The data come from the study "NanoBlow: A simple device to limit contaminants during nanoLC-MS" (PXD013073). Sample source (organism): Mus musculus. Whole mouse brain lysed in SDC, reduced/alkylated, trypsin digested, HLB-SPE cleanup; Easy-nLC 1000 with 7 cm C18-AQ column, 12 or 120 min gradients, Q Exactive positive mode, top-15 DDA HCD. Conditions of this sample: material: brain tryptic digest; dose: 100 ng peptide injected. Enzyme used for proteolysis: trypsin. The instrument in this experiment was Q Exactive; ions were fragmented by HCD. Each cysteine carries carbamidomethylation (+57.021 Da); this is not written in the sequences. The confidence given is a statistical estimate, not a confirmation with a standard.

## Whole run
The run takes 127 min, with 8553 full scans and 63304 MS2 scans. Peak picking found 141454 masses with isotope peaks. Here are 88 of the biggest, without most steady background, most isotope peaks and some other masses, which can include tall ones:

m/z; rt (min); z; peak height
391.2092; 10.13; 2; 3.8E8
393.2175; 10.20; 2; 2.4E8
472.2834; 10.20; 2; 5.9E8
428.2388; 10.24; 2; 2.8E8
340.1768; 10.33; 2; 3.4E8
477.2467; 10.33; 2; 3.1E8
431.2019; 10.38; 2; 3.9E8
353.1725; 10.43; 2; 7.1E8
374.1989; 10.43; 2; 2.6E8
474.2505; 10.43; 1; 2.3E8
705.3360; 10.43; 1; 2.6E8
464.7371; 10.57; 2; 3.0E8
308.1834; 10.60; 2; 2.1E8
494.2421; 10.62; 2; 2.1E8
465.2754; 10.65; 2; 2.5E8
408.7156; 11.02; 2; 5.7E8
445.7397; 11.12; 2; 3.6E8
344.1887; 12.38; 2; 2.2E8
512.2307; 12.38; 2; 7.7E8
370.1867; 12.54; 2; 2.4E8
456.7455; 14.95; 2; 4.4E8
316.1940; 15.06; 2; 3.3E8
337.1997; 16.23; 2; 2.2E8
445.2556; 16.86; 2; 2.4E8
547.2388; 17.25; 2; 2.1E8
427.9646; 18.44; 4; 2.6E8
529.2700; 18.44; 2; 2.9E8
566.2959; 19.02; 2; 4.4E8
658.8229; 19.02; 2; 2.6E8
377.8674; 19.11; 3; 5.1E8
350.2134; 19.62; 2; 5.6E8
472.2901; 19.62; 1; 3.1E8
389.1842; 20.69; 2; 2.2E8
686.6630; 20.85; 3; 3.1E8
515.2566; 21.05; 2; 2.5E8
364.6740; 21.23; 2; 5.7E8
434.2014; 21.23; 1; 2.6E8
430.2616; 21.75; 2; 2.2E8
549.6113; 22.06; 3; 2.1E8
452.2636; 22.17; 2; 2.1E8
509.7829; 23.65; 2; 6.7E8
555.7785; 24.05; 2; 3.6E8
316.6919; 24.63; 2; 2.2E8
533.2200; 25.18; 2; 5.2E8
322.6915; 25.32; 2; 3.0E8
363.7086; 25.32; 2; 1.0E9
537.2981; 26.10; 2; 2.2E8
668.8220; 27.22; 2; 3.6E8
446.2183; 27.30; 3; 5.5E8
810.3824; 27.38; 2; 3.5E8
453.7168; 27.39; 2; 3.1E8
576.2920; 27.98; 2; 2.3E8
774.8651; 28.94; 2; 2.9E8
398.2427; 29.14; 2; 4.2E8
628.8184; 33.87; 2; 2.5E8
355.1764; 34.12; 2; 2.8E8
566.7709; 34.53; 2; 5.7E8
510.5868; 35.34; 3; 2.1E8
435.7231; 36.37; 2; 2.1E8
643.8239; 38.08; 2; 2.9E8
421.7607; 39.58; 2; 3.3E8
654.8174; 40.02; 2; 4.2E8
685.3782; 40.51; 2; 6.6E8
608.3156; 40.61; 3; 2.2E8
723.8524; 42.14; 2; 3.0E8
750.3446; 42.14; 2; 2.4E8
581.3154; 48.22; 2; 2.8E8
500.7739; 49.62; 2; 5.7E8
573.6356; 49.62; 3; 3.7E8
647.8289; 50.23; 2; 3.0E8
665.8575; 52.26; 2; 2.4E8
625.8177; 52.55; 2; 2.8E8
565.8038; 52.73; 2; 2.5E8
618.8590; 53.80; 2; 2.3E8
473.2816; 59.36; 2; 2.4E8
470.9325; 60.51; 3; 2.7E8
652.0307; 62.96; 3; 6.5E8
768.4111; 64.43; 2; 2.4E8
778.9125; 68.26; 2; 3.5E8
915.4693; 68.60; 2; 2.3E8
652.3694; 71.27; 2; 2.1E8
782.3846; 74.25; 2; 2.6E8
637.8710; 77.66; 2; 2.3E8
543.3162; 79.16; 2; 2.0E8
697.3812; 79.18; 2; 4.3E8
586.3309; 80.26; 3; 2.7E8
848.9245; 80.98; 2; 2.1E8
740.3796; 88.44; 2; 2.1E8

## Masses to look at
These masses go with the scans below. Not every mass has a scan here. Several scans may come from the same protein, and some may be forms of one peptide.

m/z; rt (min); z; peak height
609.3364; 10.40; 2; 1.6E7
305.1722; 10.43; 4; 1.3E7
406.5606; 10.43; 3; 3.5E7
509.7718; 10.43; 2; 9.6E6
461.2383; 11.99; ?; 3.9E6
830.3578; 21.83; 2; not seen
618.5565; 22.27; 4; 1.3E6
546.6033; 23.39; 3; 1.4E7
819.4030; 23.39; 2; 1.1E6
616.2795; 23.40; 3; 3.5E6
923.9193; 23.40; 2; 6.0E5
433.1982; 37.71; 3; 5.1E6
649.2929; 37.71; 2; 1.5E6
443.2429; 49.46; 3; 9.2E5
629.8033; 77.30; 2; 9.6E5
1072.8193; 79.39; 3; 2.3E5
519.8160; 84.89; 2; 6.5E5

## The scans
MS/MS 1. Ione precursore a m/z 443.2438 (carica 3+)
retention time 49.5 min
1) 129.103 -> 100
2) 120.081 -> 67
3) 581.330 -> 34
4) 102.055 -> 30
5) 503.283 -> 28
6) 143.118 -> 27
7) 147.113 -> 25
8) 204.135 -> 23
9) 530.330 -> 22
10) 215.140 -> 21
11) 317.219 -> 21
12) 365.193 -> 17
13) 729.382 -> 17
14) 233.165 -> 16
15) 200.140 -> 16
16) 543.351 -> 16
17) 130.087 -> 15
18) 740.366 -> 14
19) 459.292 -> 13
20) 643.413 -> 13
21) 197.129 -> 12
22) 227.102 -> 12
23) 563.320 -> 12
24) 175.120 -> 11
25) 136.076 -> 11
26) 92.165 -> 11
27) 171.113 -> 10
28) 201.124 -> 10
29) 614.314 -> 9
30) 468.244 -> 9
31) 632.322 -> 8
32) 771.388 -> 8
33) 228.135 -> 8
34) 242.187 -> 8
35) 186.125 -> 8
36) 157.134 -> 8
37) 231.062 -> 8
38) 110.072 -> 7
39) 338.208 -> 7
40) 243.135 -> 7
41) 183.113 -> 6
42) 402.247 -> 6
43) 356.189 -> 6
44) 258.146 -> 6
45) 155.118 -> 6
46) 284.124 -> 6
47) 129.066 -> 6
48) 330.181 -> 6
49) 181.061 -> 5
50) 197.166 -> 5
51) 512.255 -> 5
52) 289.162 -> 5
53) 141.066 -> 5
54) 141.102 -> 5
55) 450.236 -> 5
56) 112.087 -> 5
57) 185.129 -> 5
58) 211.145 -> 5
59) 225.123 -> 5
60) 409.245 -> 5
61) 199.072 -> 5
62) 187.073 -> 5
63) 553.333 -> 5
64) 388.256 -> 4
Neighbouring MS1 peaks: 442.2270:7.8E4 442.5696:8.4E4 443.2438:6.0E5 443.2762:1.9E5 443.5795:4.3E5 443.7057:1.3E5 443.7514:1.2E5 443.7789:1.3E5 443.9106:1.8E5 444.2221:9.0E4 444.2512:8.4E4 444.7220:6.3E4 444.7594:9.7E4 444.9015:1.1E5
Hits: {"EDLKLPEGELGK": "98%"}
From: Eukaryotic translation initiation factor 5A-2 (Eif5a2, Q8BGY2)
What each peak is:
ion	m/z
y1 +K	147.11
y2 +G	204.14
y3 +L	317.22
y5 +GE	503.28
y6 +E	632.32
y7 +P	729.38
y7++	365.19
y1-H2O	129.10
y1-NH3	130.09
y2-H2O	186.13
y6-H2O	614.31
y7-H2O++	356.19
b4-H2O	468.24
b5-H2O	581.33
a1	102.06
internal PEG	284.12

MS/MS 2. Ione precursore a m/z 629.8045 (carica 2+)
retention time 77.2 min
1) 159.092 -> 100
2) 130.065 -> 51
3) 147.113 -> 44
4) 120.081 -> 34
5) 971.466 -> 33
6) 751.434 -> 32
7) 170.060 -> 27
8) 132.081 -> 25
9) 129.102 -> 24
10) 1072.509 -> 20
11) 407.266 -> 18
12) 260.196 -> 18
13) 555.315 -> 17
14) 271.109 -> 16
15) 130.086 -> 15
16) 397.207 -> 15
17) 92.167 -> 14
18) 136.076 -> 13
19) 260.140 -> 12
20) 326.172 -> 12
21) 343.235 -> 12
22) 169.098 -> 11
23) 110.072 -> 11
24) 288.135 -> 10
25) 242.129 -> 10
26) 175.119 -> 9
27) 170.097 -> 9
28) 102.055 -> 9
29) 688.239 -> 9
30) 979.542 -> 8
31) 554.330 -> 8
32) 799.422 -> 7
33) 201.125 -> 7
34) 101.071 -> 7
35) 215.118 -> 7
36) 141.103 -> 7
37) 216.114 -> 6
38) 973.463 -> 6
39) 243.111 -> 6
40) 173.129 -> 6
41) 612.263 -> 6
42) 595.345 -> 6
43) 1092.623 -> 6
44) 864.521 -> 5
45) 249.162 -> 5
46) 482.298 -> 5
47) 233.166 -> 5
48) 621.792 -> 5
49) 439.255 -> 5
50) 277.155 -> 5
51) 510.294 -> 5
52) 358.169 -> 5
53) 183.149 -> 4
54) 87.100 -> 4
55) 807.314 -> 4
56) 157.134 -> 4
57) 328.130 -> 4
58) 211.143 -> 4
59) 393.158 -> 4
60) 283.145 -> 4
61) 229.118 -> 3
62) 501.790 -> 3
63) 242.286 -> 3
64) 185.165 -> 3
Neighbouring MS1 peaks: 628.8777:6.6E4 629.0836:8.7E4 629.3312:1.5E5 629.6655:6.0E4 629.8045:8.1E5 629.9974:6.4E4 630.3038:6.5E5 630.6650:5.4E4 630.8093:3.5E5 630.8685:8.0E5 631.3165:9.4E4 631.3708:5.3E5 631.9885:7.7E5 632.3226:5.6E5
Hits: {"WTGDNMFFIK": "99%"}
From: Oxidation resistance protein 1 (Oxr1, Q4KMM3)
What each peak is:
ion	m/z
y1 +K	147.11
y2 +I	260.20
y3 +F	407.27
y4 +F	554.33
y6 +NM	799.42
y8 +GD	971.47
y9 +T	1072.51
b2 +WT	288.14
y1-H2O	129.10
y1-NH3	130.09
b6-NH3	688.24
a2	260.14
internal NMF	393.16
Imm-F	120.08
Imm-W	159.09

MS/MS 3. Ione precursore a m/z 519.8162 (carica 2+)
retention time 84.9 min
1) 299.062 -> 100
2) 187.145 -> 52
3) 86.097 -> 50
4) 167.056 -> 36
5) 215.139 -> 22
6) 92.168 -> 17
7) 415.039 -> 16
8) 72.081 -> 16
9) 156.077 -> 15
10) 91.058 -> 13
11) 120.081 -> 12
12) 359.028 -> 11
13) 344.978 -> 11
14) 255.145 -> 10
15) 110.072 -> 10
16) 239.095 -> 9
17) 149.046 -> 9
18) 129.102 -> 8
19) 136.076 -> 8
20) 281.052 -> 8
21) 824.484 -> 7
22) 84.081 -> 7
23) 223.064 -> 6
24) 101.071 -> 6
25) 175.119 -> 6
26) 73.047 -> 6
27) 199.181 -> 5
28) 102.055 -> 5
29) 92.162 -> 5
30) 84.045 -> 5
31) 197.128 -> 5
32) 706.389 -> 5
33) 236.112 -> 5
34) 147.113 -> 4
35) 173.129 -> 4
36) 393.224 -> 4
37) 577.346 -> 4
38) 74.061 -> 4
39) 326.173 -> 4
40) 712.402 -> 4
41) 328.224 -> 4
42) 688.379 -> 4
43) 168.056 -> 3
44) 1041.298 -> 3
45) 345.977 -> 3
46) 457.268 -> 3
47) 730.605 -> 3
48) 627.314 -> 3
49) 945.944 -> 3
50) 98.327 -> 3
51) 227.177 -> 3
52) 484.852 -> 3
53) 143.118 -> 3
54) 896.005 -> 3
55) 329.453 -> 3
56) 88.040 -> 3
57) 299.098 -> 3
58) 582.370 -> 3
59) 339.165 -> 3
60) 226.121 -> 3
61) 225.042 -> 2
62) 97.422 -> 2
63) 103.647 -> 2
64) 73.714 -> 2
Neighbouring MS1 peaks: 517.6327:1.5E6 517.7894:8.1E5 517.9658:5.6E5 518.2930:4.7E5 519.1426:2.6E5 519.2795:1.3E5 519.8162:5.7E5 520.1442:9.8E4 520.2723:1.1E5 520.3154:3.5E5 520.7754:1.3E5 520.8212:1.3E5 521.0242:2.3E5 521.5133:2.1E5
Hits: {"TLLETLLVH": "50%"}
From: Protocadherin 1 (Pcdh1, F7BJK1), if the peptide is right
What each peak is:
ion	m/z
y1 +H	156.08
y2 +V	255.15
y7	824.48
b2 +TL	215.14
b3 +L	328.22
b4 +E	457.27
b2-H2O	197.13
a1	74.06
a2	187.15
Imm-V	72.08
Imm-E-H2O	84.05
Imm-L/I	86.10
Imm-E	102.06
Imm-H	110.07

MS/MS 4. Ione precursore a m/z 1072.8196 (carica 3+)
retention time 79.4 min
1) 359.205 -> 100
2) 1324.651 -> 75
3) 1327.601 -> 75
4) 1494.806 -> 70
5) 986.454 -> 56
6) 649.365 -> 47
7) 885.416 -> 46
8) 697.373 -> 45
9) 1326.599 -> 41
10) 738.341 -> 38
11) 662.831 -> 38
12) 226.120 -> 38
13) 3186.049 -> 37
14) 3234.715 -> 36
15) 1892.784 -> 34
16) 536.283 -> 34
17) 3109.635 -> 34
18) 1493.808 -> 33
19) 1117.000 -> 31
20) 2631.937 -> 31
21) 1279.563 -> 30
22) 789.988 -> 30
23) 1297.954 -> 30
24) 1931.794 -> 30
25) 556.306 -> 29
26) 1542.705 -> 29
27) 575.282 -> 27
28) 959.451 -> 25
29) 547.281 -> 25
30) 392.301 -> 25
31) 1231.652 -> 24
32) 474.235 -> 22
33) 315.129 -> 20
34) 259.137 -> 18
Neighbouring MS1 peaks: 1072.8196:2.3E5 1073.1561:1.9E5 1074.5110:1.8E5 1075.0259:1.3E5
Hits: {"AGSAFLNPEGDSSTEAENDPQLTFYTDPSR": "90%"}
From: Astrotactin-1 (Astn1, Q61137)
What each peak is:
ion	m/z
y3 +PSR	359.21
y4 +D	474.24
y5 +T	575.28
y6 +Y	738.34
y7 +F	885.42
y8 +T	986.45
y11 +PQL	1324.65
y11++	662.83
b6	547.28
b19	1892.78
internal AEN	315.13

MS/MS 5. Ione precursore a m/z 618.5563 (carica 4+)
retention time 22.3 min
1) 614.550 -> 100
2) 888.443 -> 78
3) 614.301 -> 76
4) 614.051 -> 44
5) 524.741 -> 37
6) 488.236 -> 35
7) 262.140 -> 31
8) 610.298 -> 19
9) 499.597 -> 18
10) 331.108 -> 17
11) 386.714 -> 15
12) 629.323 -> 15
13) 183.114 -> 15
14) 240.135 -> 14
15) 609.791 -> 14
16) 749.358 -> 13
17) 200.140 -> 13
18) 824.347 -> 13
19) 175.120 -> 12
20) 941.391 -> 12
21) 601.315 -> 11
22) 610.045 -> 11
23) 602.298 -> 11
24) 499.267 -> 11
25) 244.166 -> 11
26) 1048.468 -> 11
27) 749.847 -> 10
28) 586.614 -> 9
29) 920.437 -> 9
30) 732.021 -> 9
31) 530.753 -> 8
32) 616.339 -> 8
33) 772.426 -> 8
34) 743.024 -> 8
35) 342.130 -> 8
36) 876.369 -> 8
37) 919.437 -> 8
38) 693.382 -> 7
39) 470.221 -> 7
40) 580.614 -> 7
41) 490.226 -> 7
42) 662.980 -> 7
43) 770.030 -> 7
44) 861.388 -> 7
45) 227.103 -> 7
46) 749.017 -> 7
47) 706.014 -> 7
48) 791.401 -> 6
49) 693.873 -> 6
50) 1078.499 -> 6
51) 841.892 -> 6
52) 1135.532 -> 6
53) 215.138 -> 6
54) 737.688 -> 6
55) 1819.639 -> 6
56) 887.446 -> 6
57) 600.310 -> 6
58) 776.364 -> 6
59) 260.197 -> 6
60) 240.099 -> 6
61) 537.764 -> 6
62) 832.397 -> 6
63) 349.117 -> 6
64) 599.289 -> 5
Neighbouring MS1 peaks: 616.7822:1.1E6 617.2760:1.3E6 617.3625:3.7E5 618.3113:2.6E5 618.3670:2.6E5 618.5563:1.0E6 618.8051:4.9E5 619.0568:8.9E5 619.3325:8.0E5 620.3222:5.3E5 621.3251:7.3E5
Hits: {"QVEKNDEDQKIEQDGVKPEDK": "90%"}
From: Neuromodulin (Gap43, P06837)
What each peak is:
ion	m/z
y2 +DK	262.14
y4 +PE	488.24
y5 +K	616.34
y7 +GV	772.43
y7++	386.71
y8 +D	887.45
y11++ +IEQ	629.32
y17+++	662.98
y4-H2O	470.22
b8-NH3	941.39
b16-H2O++	919.44
a2	200.14
parent-H2O++++	614.05
parent-NH3++++	614.30
internal PED	342.13
parent-NH3++++ iso1	614.55

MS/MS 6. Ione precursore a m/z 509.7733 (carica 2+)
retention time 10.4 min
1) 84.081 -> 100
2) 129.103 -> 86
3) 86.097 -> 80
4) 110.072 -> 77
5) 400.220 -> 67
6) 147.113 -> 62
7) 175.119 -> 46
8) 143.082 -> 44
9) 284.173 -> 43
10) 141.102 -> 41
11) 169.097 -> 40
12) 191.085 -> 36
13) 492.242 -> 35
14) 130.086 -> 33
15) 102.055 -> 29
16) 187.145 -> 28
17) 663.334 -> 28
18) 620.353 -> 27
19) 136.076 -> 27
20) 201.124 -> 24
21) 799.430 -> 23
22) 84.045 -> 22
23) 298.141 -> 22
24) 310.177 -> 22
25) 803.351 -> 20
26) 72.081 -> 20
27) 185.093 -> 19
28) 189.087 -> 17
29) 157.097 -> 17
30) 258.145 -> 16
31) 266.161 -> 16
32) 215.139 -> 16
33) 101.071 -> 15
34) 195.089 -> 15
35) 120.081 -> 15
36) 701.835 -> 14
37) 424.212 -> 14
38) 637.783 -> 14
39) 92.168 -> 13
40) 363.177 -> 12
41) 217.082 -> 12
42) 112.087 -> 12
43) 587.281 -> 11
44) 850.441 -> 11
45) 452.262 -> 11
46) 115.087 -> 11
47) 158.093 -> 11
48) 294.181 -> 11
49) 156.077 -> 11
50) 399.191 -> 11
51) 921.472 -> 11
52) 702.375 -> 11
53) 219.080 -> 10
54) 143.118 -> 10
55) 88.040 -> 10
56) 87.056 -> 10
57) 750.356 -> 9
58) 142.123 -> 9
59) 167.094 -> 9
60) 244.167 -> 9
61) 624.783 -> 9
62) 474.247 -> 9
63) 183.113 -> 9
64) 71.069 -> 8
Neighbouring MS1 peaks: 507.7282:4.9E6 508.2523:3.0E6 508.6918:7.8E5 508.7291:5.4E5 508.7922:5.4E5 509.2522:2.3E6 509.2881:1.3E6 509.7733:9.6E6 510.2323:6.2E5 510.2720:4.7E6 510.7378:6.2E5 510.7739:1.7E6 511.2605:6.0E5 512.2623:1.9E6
Hits: {"PAETPAPAHK": "99%"}
From: Dihydrolipoyllysine-residue succinyltransferase component of 2-oxoglutarate dehydrogenase complex, mitochondrial (Dlst, Q9D2G2)
What each peak is:
ion	m/z
y1 +K	147.11
y2 +H	284.17
y4 +PA	452.26
y6 +PA	620.35
y8 +ET	850.44
y9 +A	921.47
b2 +PA	169.10
b3 +E	298.14
b4 +T	399.19
y1-H2O	129.10
y1-NH3	130.09
y2-H2O	266.16
a2	141.10
internal PAPAH	474.25
Imm-E-H2O	84.05
Imm-K-NH3	84.08
Imm-E	102.06
Imm-H	110.07

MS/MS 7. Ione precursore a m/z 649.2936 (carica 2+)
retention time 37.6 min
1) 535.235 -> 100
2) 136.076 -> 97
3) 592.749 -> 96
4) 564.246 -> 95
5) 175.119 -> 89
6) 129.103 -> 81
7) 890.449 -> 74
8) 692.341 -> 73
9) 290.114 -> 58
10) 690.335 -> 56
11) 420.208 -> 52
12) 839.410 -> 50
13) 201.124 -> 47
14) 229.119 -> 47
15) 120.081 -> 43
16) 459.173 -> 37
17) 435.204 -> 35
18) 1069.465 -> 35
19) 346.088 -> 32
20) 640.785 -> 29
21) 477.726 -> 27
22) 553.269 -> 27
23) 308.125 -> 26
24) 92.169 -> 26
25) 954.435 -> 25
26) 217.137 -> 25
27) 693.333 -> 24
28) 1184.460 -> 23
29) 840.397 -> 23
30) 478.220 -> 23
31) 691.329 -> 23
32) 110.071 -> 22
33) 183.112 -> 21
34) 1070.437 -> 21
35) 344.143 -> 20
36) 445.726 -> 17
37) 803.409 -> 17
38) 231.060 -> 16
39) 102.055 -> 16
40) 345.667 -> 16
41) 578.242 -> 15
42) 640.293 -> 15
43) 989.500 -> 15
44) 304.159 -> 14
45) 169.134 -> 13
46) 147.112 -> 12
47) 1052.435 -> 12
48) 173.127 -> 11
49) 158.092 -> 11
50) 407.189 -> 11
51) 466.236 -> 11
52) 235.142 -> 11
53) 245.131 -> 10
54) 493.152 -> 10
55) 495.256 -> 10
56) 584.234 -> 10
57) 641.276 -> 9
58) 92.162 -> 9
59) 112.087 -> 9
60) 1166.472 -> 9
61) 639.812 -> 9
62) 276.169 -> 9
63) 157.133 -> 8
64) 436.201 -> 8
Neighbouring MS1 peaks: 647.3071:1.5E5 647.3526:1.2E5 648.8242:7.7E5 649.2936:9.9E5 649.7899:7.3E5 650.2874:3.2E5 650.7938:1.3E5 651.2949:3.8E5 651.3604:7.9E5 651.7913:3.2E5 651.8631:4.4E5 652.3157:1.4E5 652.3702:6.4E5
Hits: {"LDDDFKEMER": "99%"}
From: Endophilin-A1 (Sh3gl2, Q62420)
What each peak is:
ion	m/z
y1 +R	175.12
y2 +E	304.16
y3 +M	435.20
y4 +E	564.25
y5 +K	692.34
y6 +F	839.41
y6++	420.21
y7 +D	954.44
y7++	477.73
y8 +D	1069.47
y8++	535.24
y9++ +D	592.75
b2 +LD	229.12
b3 +D	344.14
b4 +D	459.17
y1-NH3	158.09
y8-NH3	1052.44
y9-H2O	1166.47
y9-NH3++	584.23
a2	201.12
internal DD	231.06
internal FK	276.17
internal DDD	346.09
Imm-E	102.06
Imm-R-NH3	112.09
Imm-F	120.08

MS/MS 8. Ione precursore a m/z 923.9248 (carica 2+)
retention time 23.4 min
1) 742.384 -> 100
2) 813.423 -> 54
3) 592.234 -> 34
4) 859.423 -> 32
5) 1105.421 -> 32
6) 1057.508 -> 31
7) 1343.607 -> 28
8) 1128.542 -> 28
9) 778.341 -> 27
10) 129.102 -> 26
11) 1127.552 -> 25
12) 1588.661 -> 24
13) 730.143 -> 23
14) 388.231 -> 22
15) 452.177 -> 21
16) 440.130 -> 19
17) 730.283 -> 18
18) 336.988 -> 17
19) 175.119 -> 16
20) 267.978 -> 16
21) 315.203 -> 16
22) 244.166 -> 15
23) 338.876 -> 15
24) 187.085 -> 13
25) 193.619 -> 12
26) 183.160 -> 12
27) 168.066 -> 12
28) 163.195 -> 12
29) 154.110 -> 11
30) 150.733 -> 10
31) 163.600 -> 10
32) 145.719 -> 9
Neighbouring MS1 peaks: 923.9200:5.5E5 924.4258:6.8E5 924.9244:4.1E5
Hits: {"KMDESEANEAPAGEAAAR": "90%"}
From: Oxidation resistance protein 1 (Oxr1, Q4KMM3)
What each peak is:
ion	m/z
y1 +R	175.12
y4 +AAA	388.23
y8	742.38
y9 +A	813.42
y12 +ANE	1127.55
y14 +SE	1343.61

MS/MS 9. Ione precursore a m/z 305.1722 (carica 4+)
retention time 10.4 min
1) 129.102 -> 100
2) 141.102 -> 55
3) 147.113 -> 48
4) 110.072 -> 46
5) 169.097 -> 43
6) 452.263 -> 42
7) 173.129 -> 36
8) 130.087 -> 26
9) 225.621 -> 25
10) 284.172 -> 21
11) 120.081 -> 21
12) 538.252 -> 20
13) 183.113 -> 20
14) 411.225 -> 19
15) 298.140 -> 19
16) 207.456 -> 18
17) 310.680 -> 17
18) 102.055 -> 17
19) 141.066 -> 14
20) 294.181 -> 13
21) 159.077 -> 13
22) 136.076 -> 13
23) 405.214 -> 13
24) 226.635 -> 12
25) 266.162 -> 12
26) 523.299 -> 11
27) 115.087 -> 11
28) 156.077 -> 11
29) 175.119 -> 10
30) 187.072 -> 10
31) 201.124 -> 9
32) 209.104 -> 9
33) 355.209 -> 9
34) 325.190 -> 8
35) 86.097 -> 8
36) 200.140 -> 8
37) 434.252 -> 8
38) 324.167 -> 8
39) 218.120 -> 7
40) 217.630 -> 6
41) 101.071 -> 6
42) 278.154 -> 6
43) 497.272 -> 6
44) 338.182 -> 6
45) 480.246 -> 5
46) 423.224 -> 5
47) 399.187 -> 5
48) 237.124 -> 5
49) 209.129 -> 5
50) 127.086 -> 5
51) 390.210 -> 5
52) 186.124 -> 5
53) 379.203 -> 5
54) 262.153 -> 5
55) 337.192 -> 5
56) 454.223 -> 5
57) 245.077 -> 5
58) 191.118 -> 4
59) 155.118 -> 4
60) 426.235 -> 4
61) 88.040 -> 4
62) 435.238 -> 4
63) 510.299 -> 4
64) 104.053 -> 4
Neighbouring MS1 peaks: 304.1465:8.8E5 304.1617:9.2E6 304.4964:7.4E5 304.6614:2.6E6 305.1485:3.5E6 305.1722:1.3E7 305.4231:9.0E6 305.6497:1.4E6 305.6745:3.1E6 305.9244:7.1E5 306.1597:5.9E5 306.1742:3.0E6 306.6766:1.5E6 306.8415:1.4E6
Against scan 6, this peptide measures about 199.13 Da heavier. The peaks in common include scan 6's y1, y2 and y4. Shifted by that mass: scan 6's b3 to 497.27 (b5 here).
Hits: {"AKPAETPAPAHK": "99%"}
From: Dihydrolipoyllysine-residue succinyltransferase component of 2-oxoglutarate dehydrogenase complex, mitochondrial (Dlst, Q9D2G2)
What each peak is:
ion	m/z
y1 +K	147.11
y2 +H	284.17
y3 +A	355.21
y4 +P	452.26
y4++	226.64
y5 +A	523.30
y5++	262.15
y6++ +P	310.68
y6+++	207.46
b2 +AK	200.14
b5 +PAE	497.27
y1-H2O	129.10
y1-NH3	130.09
y2-H2O	266.16
y3-NH3	338.18
y4-H2O	434.25
y4-NH3	435.24
y4-NH3++	218.12
b2-NH3	183.11
b5-NH3	480.25
internal PAE	298.14
internal PAET	399.19
internal KPAE	426.24
Imm-E	102.06
Imm-H	110.07

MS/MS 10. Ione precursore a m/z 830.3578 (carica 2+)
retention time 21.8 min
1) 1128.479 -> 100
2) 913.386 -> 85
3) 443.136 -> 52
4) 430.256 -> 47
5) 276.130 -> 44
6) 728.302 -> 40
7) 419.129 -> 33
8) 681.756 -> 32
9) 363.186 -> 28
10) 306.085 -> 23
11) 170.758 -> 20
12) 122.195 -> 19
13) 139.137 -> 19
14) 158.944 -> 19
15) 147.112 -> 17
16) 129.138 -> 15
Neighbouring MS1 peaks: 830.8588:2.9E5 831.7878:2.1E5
Hits: {"SGGGCISQGQSYDTDK": "90%"}
From: Ketosamine-3-kinase (Fn3krp, Q8K274)
What each peak is:
ion	m/z
y1 +K	147.11
y3 +TD	363.19
y6 +SYD	728.30
y8 +GQ	913.39
y10 +SQ	1128.48
b5	419.13

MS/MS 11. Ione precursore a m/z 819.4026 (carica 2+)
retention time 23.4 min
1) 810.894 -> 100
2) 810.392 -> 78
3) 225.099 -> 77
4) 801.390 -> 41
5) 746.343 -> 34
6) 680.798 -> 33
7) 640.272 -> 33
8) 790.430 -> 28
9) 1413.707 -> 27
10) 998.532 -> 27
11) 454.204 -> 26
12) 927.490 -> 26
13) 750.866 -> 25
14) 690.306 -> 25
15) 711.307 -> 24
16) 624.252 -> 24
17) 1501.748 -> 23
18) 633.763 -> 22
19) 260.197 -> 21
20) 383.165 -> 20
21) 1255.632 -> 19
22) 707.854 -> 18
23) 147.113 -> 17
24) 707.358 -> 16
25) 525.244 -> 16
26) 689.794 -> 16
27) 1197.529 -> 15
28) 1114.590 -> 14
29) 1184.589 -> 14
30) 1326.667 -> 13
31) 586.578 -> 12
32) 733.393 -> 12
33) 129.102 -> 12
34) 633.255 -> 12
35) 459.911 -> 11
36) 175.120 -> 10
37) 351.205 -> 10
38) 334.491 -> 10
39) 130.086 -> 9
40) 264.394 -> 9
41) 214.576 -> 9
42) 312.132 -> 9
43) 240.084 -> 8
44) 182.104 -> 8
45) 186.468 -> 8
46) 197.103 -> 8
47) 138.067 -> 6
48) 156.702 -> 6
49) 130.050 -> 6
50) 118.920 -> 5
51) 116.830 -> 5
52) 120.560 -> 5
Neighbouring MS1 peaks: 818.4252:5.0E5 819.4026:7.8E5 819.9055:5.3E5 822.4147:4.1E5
Hits: {"HSSAAADAHGEGSSLLK": "99%"}
From: Oxidation resistance protein 1 (Oxr1, Q4KMM3)
What each peak is:
ion	m/z
y1 +K	147.11
y2 +L	260.20
y8	790.43
y9 +H	927.49
y10 +A	998.53
y12 +AD	1184.59
y13 +A	1255.63
y14 +A	1326.67
y15 +S	1413.71
y15++	707.36
y16++ +S	750.87
b2 +HS	225.10
b3 +S	312.13
b4 +A	383.17
b5 +A	454.20
b6 +A	525.24
b7 +D	640.27
b8 +A	711.31
b14++	633.26
b15++ +L	689.79
b16++ +L	746.34
y1-H2O	129.10
y1-NH3	130.09
b14-H2O++	624.25
b15-H2O++	680.80
a2	197.10
parent-H2O++	810.39
parent-NH3++	810.89
y15++ iso1	707.85

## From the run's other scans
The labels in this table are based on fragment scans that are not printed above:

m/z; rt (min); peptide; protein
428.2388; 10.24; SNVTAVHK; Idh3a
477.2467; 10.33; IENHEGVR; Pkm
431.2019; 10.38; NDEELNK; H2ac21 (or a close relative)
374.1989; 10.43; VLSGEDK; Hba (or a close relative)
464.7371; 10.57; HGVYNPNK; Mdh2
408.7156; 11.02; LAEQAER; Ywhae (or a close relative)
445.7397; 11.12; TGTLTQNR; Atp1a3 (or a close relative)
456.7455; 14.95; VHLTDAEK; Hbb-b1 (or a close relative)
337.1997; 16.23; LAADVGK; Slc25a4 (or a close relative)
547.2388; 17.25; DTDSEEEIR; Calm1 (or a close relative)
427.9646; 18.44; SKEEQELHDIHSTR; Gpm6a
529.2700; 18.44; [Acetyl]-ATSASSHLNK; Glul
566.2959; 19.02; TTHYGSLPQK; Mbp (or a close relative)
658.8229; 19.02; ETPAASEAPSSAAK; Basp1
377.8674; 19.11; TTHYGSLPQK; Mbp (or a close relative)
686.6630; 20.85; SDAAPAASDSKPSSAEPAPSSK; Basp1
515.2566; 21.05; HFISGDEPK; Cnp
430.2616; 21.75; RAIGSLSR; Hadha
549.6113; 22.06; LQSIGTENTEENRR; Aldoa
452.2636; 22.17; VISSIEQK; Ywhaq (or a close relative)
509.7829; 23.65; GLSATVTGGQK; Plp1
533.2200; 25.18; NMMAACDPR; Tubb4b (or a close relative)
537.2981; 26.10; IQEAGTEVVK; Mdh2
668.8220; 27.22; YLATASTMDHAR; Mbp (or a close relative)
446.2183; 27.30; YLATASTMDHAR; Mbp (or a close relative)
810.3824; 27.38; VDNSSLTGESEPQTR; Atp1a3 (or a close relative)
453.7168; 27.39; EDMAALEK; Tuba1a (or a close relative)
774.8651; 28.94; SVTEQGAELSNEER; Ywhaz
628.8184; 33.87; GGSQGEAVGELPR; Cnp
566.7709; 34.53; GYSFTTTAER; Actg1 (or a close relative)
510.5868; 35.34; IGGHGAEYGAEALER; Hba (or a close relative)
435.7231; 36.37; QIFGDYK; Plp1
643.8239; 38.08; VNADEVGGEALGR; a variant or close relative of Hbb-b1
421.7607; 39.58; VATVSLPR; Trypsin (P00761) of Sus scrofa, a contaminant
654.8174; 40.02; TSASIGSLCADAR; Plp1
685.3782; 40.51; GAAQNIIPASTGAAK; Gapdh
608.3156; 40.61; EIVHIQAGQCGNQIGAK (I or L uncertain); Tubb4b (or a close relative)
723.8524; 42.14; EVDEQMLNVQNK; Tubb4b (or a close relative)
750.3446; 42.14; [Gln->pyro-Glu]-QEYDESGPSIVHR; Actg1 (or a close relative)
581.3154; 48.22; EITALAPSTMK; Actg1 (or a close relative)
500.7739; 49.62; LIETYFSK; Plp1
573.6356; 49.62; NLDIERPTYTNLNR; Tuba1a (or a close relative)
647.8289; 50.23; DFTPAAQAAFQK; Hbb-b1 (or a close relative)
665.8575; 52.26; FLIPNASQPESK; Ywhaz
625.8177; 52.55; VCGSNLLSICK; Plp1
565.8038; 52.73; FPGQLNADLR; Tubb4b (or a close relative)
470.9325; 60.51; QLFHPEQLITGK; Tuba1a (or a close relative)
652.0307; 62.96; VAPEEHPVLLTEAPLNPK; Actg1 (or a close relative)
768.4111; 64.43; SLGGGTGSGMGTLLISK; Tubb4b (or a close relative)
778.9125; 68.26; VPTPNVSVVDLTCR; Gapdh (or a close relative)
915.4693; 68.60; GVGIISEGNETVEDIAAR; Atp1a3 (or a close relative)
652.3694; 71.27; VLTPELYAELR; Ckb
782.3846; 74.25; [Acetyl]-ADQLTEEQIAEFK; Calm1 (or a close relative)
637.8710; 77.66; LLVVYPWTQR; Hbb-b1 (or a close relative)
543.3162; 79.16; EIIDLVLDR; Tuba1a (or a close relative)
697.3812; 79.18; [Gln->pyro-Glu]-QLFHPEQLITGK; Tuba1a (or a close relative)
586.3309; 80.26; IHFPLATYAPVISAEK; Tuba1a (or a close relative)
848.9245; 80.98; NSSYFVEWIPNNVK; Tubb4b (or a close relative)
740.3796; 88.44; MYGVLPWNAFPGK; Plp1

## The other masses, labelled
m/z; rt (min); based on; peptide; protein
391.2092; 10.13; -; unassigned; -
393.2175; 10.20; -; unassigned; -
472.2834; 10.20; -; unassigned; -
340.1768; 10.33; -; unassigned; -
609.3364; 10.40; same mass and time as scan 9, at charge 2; AKPAETPAPAHK; Dlst
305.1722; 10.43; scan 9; AKPAETPAPAHK; Dlst
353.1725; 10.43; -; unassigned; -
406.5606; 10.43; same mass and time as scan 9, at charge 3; AKPAETPAPAHK; Dlst
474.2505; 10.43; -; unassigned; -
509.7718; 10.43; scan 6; PAETPAPAHK; Dlst
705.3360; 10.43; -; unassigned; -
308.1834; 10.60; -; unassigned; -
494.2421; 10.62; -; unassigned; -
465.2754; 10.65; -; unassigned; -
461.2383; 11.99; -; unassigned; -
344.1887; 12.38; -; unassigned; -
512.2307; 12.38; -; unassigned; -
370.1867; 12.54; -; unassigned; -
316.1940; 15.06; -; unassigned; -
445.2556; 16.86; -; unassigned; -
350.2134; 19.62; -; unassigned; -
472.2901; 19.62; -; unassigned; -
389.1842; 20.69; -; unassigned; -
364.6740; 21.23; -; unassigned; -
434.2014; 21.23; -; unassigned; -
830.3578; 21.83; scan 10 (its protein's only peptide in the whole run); SGGGCISQGQSYDTDK; Fn3krp (rests on one peptide)
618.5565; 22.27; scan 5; QVEKNDEDQKIEQDGVKPEDK; Gap43
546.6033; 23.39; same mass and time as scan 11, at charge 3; HSSAAADAHGEGSSLLK; Oxr1
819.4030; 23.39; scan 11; HSSAAADAHGEGSSLLK; Oxr1
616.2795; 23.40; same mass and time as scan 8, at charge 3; KMDESEANEAPAGEAAAR; Oxr1
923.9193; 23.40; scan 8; KMDESEANEAPAGEAAAR; Oxr1
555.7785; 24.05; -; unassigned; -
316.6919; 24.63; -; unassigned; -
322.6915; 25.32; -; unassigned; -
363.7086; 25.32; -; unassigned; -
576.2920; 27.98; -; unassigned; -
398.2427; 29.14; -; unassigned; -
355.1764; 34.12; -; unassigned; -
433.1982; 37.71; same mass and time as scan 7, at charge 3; LDDDFKEMER; Sh3gl2
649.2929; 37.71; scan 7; LDDDFKEMER; Sh3gl2
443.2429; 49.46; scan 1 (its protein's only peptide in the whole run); EDLKLPEGELGK; Eif5a2 (rests on one peptide)
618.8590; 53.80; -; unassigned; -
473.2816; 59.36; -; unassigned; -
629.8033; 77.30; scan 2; WTGDNMFFIK; Oxr1
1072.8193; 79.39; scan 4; AGSAFLNPEGDSSTEAENDPQLTFYTDPSR; Astn1
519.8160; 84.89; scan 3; TLLETLLVH (uncertain); Pcdh1, if the peptide is right

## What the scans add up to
- Scans 2, 8 and 11: 3 peptides of Oxidation resistance protein 1 (Oxr1, Q4KMM3). These scans cover residues 524-540, 625-642 and 801-810 of its 866 residues.
- Scans 6 and 9: 2 peptides of Dihydrolipoyllysine-residue succinyltransferase component of 2-oxoglutarate dehydrogenase complex, mitochondrial (Dlst, Q9D2G2). These scans cover residues 154-165 of its 454 residues.